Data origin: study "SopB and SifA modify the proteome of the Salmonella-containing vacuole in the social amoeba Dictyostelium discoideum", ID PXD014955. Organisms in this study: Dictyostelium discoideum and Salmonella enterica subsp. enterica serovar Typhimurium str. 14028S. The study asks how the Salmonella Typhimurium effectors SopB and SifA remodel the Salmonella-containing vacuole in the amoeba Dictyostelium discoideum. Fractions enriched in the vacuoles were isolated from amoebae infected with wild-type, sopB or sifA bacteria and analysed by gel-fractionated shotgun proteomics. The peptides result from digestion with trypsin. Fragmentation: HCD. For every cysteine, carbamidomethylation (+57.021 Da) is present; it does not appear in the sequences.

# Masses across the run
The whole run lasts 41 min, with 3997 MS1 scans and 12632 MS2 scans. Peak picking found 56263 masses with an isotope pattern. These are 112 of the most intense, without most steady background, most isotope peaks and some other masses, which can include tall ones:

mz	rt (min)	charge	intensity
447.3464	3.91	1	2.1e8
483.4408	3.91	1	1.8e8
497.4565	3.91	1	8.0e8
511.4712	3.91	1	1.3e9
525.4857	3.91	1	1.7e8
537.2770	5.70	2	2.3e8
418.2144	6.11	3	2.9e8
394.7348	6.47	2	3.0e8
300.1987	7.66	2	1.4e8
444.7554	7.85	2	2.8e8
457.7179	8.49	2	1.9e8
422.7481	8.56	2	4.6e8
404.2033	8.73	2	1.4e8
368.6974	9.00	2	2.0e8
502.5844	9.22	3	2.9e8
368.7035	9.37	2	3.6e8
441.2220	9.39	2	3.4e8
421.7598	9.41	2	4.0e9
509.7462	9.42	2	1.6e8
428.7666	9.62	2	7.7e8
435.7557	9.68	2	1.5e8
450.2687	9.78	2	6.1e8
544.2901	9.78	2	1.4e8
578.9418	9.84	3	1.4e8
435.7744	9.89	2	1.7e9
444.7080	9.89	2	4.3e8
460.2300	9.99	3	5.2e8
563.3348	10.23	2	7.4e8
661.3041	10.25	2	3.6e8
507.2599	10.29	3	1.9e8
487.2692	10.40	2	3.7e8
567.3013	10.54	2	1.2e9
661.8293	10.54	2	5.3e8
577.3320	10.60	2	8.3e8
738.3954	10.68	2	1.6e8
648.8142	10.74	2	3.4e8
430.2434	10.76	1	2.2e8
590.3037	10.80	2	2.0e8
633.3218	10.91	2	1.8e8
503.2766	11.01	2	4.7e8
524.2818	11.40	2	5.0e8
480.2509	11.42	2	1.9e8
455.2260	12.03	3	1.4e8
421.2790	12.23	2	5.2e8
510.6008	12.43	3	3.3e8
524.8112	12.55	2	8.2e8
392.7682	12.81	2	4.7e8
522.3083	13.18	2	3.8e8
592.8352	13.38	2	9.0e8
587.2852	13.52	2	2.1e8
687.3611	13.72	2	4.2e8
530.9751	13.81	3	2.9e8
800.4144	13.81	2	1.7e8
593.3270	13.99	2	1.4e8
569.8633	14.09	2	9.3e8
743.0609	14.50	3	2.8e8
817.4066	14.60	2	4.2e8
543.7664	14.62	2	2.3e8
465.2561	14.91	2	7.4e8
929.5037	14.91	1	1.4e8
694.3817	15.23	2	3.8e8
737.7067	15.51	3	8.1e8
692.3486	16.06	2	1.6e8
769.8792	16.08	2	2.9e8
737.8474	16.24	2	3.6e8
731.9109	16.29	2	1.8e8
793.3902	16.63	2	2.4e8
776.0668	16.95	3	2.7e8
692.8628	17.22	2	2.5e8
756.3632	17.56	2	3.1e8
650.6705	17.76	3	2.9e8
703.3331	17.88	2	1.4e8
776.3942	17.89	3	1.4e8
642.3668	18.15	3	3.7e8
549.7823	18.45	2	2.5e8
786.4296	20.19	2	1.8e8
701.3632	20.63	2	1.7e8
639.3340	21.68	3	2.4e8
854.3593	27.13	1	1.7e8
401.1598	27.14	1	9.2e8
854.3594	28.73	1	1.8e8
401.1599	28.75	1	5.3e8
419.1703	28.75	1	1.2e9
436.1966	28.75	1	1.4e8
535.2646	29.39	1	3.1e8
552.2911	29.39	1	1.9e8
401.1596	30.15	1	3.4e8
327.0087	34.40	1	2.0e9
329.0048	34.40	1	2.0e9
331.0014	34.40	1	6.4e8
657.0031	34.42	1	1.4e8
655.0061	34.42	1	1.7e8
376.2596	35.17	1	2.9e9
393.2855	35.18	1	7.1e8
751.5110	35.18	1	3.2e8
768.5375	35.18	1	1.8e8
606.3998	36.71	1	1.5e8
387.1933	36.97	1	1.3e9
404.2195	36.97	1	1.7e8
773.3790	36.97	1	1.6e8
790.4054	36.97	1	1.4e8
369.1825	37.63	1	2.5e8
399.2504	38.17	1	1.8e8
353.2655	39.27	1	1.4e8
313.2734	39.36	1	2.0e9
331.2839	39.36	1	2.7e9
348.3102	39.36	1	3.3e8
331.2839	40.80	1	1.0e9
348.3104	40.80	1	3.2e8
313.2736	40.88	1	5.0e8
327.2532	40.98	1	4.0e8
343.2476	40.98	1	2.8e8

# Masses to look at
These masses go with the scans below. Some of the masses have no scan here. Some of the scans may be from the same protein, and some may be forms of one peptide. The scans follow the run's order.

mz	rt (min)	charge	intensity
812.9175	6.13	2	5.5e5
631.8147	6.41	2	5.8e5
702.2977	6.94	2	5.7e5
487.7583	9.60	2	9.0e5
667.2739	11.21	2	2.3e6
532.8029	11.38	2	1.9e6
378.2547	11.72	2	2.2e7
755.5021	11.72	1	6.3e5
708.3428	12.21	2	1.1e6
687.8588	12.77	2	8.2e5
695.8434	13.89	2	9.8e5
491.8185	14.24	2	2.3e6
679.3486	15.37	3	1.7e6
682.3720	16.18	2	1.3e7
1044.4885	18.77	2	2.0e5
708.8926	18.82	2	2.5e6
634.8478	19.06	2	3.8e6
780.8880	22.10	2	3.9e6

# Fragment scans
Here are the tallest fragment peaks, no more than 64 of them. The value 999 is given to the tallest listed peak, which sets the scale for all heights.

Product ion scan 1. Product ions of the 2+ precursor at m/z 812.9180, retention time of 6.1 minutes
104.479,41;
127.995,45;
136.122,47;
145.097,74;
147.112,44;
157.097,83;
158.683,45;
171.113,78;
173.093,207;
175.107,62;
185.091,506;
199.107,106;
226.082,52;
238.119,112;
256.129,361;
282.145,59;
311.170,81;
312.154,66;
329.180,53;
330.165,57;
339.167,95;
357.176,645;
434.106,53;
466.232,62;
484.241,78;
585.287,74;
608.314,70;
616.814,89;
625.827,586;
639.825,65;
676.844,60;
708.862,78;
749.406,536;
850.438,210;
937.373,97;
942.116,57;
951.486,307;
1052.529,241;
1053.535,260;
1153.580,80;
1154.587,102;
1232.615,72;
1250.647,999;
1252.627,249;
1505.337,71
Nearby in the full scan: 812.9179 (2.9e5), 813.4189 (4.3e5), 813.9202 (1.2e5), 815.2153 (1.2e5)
ID: ATTTPTTTTPTTTTTK
Match confidence: 99%
Source protein: WD40 repeat-containing protein (cirh1a, Q54BS1)
Peaks accounted for: 145.10 is a2 | 147.11 is y1 | 171.11 is int. TP-CO | 173.09 is b2 | 199.11 is int. TP | 256.13 is b3-H2O | 357.18 is b4-H2O | 616.81 is y12-H2O^2+ | 625.83 is y12^2+ | 749.41 is y7 | 850.44 is y8 | 951.49 is y9 | 1052.53 is y10 | 1053.54 is y10 M+1 | 1153.58 is y11 | 1154.59 is y11 M+1 | 1232.62 is y12-H2O | 1250.65 is y12

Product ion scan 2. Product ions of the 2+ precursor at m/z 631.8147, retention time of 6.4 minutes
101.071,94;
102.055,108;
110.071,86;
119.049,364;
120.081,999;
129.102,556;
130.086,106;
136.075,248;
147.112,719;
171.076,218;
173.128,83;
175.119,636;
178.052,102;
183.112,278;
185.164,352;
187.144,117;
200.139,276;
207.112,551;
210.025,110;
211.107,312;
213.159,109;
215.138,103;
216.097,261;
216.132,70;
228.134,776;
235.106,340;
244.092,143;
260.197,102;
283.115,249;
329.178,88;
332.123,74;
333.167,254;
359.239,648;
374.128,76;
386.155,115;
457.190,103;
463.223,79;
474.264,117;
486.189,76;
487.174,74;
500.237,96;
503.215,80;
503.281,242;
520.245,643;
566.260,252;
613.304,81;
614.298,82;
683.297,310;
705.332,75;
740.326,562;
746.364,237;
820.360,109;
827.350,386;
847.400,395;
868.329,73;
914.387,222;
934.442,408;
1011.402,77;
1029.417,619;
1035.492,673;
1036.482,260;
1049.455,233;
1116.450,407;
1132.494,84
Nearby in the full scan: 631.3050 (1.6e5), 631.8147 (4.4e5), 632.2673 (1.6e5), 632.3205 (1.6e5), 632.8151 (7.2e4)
ID: LNTSTNENELK
Match confidence: 99%
Source protein: Actin binding protein (frpA, Q54DR3)
Peaks accounted for: 102.06 is Imm-E | 129.10 is y1-H2O | 130.09 is y1-NH3 | 147.11 is y1 | 200.14 is a2 | 211.11 is b2-NH3 | 228.13 is b2 | 260.20 is y2 | 329.18 is b3 | 487.17 is int. NENE | 500.24 is b5-NH3 | 503.28 is y4 | 566.26 is y10-H2O^2+ | 746.36 is y6 | 934.44 is y8 | 1035.49 is y9 | 1132.49 is y10-NH3

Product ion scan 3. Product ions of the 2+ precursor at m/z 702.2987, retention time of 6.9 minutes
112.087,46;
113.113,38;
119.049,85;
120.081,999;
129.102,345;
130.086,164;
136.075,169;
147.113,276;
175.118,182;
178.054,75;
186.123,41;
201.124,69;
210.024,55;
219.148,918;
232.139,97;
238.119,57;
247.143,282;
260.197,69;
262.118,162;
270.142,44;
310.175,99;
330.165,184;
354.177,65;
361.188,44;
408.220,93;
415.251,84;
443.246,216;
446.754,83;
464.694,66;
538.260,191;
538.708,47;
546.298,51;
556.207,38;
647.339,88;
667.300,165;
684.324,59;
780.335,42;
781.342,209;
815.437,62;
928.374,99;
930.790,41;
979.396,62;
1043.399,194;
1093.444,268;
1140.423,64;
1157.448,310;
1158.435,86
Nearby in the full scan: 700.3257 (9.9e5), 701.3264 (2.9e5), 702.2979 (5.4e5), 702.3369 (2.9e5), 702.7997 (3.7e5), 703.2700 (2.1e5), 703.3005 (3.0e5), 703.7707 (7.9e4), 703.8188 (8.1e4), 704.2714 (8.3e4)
ID: VFNDM[+15.9949]NENNYK
Match confidence: 99%
Source protein: Gp138 (GP138C, O96070)
Peaks accounted for: 120.08 is Imm-F | 129.10 is y1-H2O | 130.09 is y1-NH3 | 136.08 is Imm-Y | 147.11 is y1 | 219.15 is a2 | 247.14 is b2 | 262.12 is int. FN | 310.18 is y2 | 361.19 is b3 | 464.69 is y7^2+ | 538.26 is y4 | 667.30 is y5 | 781.34 is y6 | 928.37 is y7 | 1043.40 is y8 | 1093.44 is y9-CH4SO | 1140.42 is y9-NH3 | 1157.45 is y9

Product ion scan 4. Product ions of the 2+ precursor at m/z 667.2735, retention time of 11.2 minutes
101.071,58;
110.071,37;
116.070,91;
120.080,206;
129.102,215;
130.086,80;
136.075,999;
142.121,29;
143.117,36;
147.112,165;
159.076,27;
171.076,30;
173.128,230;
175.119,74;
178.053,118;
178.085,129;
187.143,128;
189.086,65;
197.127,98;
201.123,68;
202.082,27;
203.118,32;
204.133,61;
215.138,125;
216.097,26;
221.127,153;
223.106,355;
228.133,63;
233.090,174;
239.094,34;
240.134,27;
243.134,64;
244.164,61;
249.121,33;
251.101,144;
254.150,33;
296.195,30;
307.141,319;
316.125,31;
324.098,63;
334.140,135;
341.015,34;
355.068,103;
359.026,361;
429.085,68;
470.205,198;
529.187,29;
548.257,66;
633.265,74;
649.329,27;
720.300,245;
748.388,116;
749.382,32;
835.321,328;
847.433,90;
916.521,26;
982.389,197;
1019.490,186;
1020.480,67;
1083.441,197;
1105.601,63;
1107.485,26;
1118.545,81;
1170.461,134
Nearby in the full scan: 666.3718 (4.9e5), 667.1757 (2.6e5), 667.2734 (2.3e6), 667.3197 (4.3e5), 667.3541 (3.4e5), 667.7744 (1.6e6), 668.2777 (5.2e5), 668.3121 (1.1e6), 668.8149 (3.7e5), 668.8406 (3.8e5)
ID: YSTFDSYYCK
Match confidence: 99%
Source protein: Gp138 (GP138C, O96070)
Peaks accounted for: 120.08 is Imm-F | 129.10 is y1-H2O | 130.09 is y1-NH3 | 136.08 is Imm-Y | 147.11 is y1 | 171.08 is int. ST-H2O | 189.09 is int. ST | 221.13 is int. TF-CO | 223.11 is a2 | 233.09 is b2-H2O | 249.12 is int. TF | 251.10 is b2 | 307.14 is y2 | 324.10 is int. YC | 334.14 is b3-H2O | 470.21 is y3 | 529.19 is int. DSYY | 633.27 is y4 | 720.30 is y5 | 835.32 is y6 | 982.39 is y7 | 1083.44 is y8 | 1170.46 is y9

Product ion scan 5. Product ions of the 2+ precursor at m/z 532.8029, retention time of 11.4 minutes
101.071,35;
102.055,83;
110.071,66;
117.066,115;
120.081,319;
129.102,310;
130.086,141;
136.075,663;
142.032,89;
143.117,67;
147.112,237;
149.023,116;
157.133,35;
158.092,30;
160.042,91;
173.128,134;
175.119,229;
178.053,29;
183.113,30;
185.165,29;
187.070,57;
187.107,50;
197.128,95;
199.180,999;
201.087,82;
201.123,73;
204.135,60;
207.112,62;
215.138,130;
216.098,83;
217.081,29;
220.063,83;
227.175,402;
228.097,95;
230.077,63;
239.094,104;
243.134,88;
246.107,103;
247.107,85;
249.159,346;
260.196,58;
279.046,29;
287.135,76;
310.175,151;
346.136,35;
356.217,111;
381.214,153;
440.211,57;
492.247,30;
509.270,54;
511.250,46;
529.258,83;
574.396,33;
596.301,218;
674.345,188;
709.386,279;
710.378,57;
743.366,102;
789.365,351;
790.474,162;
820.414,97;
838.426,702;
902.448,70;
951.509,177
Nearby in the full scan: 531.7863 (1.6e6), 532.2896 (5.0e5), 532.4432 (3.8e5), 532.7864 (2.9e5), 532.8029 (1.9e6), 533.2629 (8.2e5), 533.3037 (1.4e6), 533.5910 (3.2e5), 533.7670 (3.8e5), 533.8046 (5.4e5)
ID: LLEISQAYK
Match confidence: 99%
Source protein: Mannosyl-oligosaccharide glucosidase (DDB_G0280145, Q54VT5)
Peaks accounted for: 101.07 is Imm-Q | 102.06 is Imm-E | 129.10 is y1-H2O | 130.09 is y1-NH3 | 136.08 is Imm-Y | 147.11 is y1 | 173.13 is int. IS-CO | 183.11 is int. IS-H2O | 199.18 is a2 | 201.12 is int. IS | 215.14 is int. LE-CO | 216.10 is int. SQ | 227.18 is b2 | 243.13 is int. LE | 287.14 is int. SQA | 310.18 is y2 | 356.22 is b3 | 381.21 is y3 | 492.25 is y4-NH3 | 509.27 is y4 | 596.30 is y5 | 709.39 is y6 | 820.41 is y7-H2O | 838.43 is y7 | 951.51 is y8

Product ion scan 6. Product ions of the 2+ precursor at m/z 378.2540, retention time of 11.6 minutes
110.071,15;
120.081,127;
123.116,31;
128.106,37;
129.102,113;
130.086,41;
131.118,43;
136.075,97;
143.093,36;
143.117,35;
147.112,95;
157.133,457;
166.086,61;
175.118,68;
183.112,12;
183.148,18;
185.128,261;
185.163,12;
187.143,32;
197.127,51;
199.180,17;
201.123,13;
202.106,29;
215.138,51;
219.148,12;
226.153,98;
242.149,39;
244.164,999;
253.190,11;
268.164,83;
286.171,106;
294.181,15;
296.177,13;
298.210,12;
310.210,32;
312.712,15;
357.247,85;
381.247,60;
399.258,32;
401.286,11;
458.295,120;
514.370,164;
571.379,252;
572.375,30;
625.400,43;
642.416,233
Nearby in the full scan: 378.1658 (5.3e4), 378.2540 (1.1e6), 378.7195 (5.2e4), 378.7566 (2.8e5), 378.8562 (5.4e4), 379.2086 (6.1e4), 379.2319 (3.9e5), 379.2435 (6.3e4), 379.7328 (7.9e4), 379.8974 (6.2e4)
ID: LAITIPK
Match confidence: 99%
Source protein: Gp138 (GP138C, O96070)
Peaks accounted for: 129.10 is y1-H2O | 130.09 is y1-NH3 | 147.11 is y1 | 157.13 is a2 | 185.13 is b2 | 187.14 is int. IT-CO | 197.13 is int. IT-H2O | 215.14 is int. IT | 226.15 is y2-H2O | 244.16 is y2 | 298.21 is b3 | 357.25 is y3 | 381.25 is b4-H2O | 399.26 is b4 | 458.30 is y4 | 571.38 is y5 | 642.42 is y6

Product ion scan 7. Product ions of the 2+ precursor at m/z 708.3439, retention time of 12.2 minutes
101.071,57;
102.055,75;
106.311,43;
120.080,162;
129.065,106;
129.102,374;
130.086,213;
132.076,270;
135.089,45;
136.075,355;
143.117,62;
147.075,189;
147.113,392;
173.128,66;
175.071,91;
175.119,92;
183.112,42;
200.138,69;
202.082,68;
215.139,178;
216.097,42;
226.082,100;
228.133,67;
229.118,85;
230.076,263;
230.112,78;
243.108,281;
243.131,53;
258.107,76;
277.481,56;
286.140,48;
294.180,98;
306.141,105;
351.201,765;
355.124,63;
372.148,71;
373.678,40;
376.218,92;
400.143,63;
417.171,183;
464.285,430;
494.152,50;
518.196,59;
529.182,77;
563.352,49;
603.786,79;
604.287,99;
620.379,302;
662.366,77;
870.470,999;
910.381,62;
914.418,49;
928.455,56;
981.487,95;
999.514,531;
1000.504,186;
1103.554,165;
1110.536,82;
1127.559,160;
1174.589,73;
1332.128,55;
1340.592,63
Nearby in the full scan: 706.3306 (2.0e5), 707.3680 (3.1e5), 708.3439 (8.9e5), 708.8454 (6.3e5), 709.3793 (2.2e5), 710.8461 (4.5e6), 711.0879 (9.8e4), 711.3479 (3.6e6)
ID: SSNQEYSGVIGFK
Match confidence: 99%
Source protein: Calnexin (cnxA, Q55BA8)
Peaks accounted for: 101.07 is Imm-Q | 102.06 is Imm-E | 120.08 is Imm-F | 129.10 is y1-H2O | 130.09 is y1-NH3 | 136.08 is Imm-Y | 147.08 is a2 | 147.11 is y1 | 175.07 is b2 | 202.08 is int. SN | 230.11 is int. QE-CO | 243.11 is int. NQ | 258.11 is int. QE | 294.18 is y2 | 351.20 is y3 | 372.15 is int. NQE | 400.14 is b4-NH3 | 417.17 is b4 | 464.29 is y4 | 529.18 is b5-NH3 | 563.35 is y5 | 620.38 is y6 | 870.47 is y8 | 999.51 is y9 | 1110.54 is y10-NH3 | 1127.56 is y10

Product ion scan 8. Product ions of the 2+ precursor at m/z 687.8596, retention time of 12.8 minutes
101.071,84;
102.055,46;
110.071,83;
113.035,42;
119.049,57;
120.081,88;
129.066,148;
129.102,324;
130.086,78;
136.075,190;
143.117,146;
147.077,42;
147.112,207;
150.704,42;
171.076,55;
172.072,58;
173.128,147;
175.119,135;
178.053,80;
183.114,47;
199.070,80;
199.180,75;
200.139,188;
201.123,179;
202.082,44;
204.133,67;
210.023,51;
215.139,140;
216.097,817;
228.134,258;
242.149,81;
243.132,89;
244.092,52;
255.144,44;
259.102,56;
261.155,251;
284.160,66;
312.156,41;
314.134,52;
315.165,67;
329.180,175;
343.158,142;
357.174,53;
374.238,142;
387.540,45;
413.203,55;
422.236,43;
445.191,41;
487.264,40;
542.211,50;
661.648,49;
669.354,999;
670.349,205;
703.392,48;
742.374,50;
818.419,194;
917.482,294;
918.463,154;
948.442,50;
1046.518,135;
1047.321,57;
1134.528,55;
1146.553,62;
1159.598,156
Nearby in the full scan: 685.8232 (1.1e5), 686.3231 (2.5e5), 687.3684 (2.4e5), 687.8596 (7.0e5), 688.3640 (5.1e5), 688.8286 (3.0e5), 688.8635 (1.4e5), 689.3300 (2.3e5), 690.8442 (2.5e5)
ID: TNLEVDDTLINK
Match confidence: 99%
Source protein: Actin binding protein (frpA, Q54DR3)
Peaks accounted for: 102.06 is Imm-E | 129.10 is y1-H2O | 130.09 is y1-NH3 | 147.11 is y1 | 199.07 is b2-NH3 | 216.10 is b2 | 261.16 is y2 | 312.16 is b3-NH3 | 329.18 is b3 | 357.17 is int. NLE | 374.24 is y3 | 445.19 is int. DDTL | 703.39 is y6 | 818.42 is y7 | 917.48 is y8 | 1046.52 is y9 | 1159.60 is y10

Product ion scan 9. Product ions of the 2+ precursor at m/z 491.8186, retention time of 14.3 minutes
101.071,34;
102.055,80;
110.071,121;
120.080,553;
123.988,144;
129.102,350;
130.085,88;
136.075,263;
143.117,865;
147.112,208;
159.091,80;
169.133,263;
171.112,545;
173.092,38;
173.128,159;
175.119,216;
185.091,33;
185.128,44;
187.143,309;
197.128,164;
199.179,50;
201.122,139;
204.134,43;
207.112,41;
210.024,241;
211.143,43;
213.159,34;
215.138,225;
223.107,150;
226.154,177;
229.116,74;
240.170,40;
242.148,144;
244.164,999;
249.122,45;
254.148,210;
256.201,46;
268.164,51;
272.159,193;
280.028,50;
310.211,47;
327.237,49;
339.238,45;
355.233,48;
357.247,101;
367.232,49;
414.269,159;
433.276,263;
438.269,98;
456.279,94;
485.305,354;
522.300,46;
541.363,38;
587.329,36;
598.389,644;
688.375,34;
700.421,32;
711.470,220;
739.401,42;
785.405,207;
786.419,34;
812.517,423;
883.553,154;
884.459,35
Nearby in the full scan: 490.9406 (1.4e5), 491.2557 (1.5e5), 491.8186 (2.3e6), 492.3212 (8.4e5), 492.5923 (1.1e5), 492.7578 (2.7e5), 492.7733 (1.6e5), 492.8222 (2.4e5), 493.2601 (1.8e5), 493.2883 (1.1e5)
ID: VATLLAGLPK
Match confidence: 99%
Source protein: acetyl-CoA C-acyltransferase (DDB_G0274339, Q86IY4)
Peaks accounted for: 129.10 is y1-H2O | 130.09 is y1-NH3 | 143.12 is a2 | 147.11 is y1 | 171.11 is b2 | 173.09 is int. AT | 185.13 is int. LA | 187.14 is int. TL-CO | 197.13 is int. TL-H2O | 211.14 is int. LP | 215.14 is int. TL | 226.15 is y2-H2O | 242.15 is int. LAG | 244.16 is y2 | 254.15 is b3-H2O | 268.16 is int. GLP | 272.16 is b3 | 339.24 is y3-H2O | 355.23 is int. LLAG | 357.25 is y3 | 367.23 is b4-H2O | 414.27 is y4 | 433.28 is y9-H2O^2+ | 485.31 is y5 | 598.39 is y6 | 711.47 is y7 | 812.52 is y8 | 883.55 is y9

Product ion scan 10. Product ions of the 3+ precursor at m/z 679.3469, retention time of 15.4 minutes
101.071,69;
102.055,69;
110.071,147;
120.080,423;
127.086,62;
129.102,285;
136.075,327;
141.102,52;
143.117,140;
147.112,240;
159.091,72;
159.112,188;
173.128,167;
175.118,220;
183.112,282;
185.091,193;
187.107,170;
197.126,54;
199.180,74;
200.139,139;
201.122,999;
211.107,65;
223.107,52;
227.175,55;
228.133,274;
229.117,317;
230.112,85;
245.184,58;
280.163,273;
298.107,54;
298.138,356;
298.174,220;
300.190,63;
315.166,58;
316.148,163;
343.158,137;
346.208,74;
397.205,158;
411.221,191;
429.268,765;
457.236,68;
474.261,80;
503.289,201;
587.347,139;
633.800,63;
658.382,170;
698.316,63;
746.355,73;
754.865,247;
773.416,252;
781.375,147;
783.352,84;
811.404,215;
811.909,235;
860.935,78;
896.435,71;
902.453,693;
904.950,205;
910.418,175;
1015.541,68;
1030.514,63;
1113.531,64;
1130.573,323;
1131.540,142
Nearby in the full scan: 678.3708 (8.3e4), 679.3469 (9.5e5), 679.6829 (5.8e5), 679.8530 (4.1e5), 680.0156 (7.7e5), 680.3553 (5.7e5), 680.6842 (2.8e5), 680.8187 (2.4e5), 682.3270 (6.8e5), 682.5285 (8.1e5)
ID: DLSVIIENNKEYDSIQR
Match confidence: 99%
Source protein: Mannosyl-oligosaccharide glucosidase (DDB_G0280145, Q54VT5)
Peaks accounted for: 101.07 is Imm-Q | 102.06 is Imm-E | 136.08 is Imm-Y | 175.12 is y1 | 201.12 is a2 | 211.11 is b2-H2O | 229.12 is b2 | 298.14 is b3-H2O | 300.19 is int. LSV | 316.15 is b3 | 397.21 is b4-H2O | 503.29 is y4 | 633.80 is y10^2+ | 698.32 is y11^2+ | 746.36 is y12-NH3^2+ | 754.87 is y12^2+ | 781.38 is y6 | 811.40 is y13^2+ | 811.91 is y13^2+ M+1 | 860.94 is y14^2+ | 910.42 is y7

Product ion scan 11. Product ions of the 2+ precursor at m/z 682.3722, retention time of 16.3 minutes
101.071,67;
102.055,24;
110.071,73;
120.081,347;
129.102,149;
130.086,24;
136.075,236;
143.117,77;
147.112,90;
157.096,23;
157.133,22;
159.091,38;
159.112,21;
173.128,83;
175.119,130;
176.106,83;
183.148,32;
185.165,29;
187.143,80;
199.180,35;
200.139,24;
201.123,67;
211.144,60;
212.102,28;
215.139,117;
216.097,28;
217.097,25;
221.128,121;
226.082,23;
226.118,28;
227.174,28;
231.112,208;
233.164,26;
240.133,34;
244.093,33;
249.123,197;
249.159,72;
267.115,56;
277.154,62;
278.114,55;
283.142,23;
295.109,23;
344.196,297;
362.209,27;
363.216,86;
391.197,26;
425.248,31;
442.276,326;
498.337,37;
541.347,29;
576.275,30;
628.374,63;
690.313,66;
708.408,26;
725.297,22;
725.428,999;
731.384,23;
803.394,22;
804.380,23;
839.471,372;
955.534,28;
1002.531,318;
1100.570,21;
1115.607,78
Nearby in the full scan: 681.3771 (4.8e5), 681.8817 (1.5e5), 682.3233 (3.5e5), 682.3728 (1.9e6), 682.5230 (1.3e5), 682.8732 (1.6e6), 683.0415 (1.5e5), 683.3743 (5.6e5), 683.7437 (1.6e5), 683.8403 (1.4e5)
ID: FTIYNPSVPLGR
Match confidence: 99%
Source protein: Gp138 (GP138C, O96070)
Peaks accounted for: 120.08 is Imm-F | 136.08 is Imm-Y | 175.12 is y1 | 183.15 is int. PL-CO | 187.14 is int. TI-CO | 211.14 is int. PL | 212.10 is int. NP | 215.14 is int. TI | 221.13 is a2 | 231.11 is b2-H2O | 249.12 is b2 | 249.16 is int. IY-CO | 277.15 is int. IY | 278.11 is int. YN | 344.20 is b3-H2O | 362.21 is b3 | 363.22 is y7^2+ | 391.20 is int. IYN | 425.25 is y4-NH3 | 442.28 is y4 | 541.35 is y5 | 628.37 is y6 | 708.41 is y7-NH3 | 725.43 is y7 | 839.47 is y8 | 1002.53 is y9 | 1115.61 is y10

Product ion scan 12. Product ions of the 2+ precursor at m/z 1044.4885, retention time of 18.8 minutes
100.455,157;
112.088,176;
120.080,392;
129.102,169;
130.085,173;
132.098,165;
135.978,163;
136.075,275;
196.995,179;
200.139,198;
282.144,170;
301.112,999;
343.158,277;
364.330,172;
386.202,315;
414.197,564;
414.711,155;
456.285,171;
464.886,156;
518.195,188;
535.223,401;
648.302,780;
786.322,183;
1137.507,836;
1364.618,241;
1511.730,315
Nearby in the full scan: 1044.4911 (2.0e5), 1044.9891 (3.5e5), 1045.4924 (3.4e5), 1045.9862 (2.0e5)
ID: ADNLYFNIDSSSILNNCK
Match confidence: 90%
Source protein: Gp138 (GP138C, O96070)
Peaks accounted for: 120.08 is Imm-F | 129.10 is y1-H2O | 130.09 is y1-NH3 | 136.08 is Imm-Y | 301.11 is b3 | 343.16 is int. DNL | 386.20 is a4 | 414.20 is b4 | 518.20 is y4-NH3 | 535.22 is y4 | 648.30 is y5 | 1137.51 is y10 | 1364.62 is y12 | 1511.73 is y13

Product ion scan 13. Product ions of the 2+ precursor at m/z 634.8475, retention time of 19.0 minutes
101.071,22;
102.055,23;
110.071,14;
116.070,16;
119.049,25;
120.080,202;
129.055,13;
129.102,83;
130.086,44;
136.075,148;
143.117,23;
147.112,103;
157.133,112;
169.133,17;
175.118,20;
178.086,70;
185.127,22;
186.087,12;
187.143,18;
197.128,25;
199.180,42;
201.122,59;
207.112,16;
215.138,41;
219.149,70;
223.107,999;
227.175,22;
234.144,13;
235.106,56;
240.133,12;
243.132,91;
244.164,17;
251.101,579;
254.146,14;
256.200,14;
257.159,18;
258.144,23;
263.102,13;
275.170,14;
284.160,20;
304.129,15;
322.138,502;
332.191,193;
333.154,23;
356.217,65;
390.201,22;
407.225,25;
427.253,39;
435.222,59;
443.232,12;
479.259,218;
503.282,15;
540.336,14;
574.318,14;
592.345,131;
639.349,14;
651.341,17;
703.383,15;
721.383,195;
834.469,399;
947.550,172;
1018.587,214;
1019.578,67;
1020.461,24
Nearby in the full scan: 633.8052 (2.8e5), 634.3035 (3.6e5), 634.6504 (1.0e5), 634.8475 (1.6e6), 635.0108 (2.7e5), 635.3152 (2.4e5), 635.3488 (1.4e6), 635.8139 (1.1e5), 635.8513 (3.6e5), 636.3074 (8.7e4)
ID: SYAIIELFGQK
Match confidence: 99%
Source protein: Gp138 (GP138C, O96070)
Peaks accounted for: 101.07 is Imm-Q | 102.06 is Imm-E | 120.08 is Imm-F | 129.10 is y1-H2O | 130.09 is y1-NH3 | 136.08 is Imm-Y | 147.11 is y1 | 157.13 is int. AI-CO | 185.13 is int. AI | 186.09 is int. GQ | 199.18 is int. II-CO | 207.11 is int. YA-CO | 215.14 is int. IE-CO | 223.11 is a2 | 227.18 is int. II | 235.11 is int. YA | 243.13 is int. IE | 251.10 is b2 | 257.16 is y2-H2O | 258.14 is y2-NH3 | 275.17 is y2 | 304.13 is b3-H2O | 322.14 is b3 | 332.19 is y3 | 333.15 is int. FGQ | 356.22 is int. IIE | 390.20 is int. ELF | 407.23 is a4 | 427.25 is int. AIIE | 435.22 is b4 | 479.26 is y4 | 503.28 is int. IELF | 592.35 is y5 | 721.38 is y6 | 834.47 is y7 | 947.55 is y8 | 1018.59 is y9

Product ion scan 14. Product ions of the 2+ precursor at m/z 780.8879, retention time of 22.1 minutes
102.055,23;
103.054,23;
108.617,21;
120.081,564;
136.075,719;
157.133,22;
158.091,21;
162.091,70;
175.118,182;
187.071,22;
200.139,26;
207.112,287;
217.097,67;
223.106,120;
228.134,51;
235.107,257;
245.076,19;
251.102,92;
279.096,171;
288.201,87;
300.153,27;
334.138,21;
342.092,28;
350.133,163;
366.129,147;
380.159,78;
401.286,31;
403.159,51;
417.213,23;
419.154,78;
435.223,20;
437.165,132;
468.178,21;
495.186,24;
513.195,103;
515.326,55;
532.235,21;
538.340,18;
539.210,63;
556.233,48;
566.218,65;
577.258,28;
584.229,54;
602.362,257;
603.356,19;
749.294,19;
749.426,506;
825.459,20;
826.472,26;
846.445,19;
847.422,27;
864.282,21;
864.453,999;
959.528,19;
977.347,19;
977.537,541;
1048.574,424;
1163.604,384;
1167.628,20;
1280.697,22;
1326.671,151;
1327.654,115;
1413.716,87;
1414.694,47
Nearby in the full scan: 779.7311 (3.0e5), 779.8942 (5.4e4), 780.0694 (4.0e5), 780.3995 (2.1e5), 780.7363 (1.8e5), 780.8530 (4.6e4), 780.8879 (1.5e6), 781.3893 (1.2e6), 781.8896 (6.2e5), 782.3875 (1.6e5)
ID: FSYDAIDFSNLLR
Match confidence: 99%
Source protein: Gp138 (GP138C, O96070)
Peaks accounted for: 120.08 is Imm-F | 136.08 is Imm-Y | 158.09 is y1-NH3 | 175.12 is y1 | 187.07 is int. DA | 200.14 is int. NL-CO | 207.11 is a2 | 217.10 is b2-H2O | 223.11 is int. SY-CO | 228.13 is int. NL | 235.11 is b2 | 251.10 is int. SY | 279.10 is int. YD | 288.20 is y2 | 300.15 is int. DAI | 350.13 is int. YDA | 366.13 is int. SYD | 380.16 is b3-H2O | 401.29 is y3 | 437.17 is int. SYDA | 495.19 is b4-H2O | 513.20 is b4 | 515.33 is y4 | 566.22 is b5-H2O | 584.23 is b5 | 602.36 is y5 | 749.43 is y6 | 846.45 is y7-H2O | 847.42 is y7-NH3 | 864.45 is y7 | 959.53 is y8-H2O | 977.54 is y8 | 1048.57 is y9 | 1163.60 is y10 | 1326.67 is y11

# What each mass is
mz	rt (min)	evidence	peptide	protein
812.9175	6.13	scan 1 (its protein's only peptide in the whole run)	ATTTPTTTTPTTTTTK	cirh1a (rests on one peptide)
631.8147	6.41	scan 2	LNTSTNENELK	frpA
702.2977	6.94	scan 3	VFNDM[+15.9949]NENNYK	GP138C
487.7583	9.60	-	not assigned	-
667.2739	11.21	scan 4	YSTFDSYYCK	GP138C
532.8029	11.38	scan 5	LLEISQAYK	Mannosyl-oligosaccharide glucosidase (Q54VT5)
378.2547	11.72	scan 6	LAITIPK	GP138C
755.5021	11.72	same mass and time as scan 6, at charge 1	LAITIPK	GP138C
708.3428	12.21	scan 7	SSNQEYSGVIGFK	cnxA
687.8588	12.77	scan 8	TNLEVDDTLINK	frpA
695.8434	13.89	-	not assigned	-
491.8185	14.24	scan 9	VATLLAGLPK	acetyl-CoA C-acyltransferase (Q86IY4)
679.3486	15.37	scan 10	DLSVIIENNKEYDSIQR	Mannosyl-oligosaccharide glucosidase (Q54VT5)
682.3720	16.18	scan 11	FTIYNPSVPLGR	GP138C
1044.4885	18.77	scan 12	ADNLYFNIDSSSILNNCK	GP138C
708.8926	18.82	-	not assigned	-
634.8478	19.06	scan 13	SYAIIELFGQK	GP138C
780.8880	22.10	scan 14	FSYDAIDFSNLLR	GP138C

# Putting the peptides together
- Scans 2 and 8: 2 peptides of Actin binding protein (frpA, Q54DR3). These scans cover residues 411-421 and 752-763 of its 1096 residues.
- Scans 3, 4, 6, 11, 12, 13 and 14: 7 peptides of Gp138 (GP138C, O96070). These scans cover residues 140-151, 213-223, 290-307, 316-338, 471-477 and 508-518 of its 746 residues.
- Scans 5 and 10: 2 peptides of Mannosyl-oligosaccharide glucosidase (DDB_G0280145, Q54VT5). These scans cover residues 546-554 and 579-595 of its 868 residues.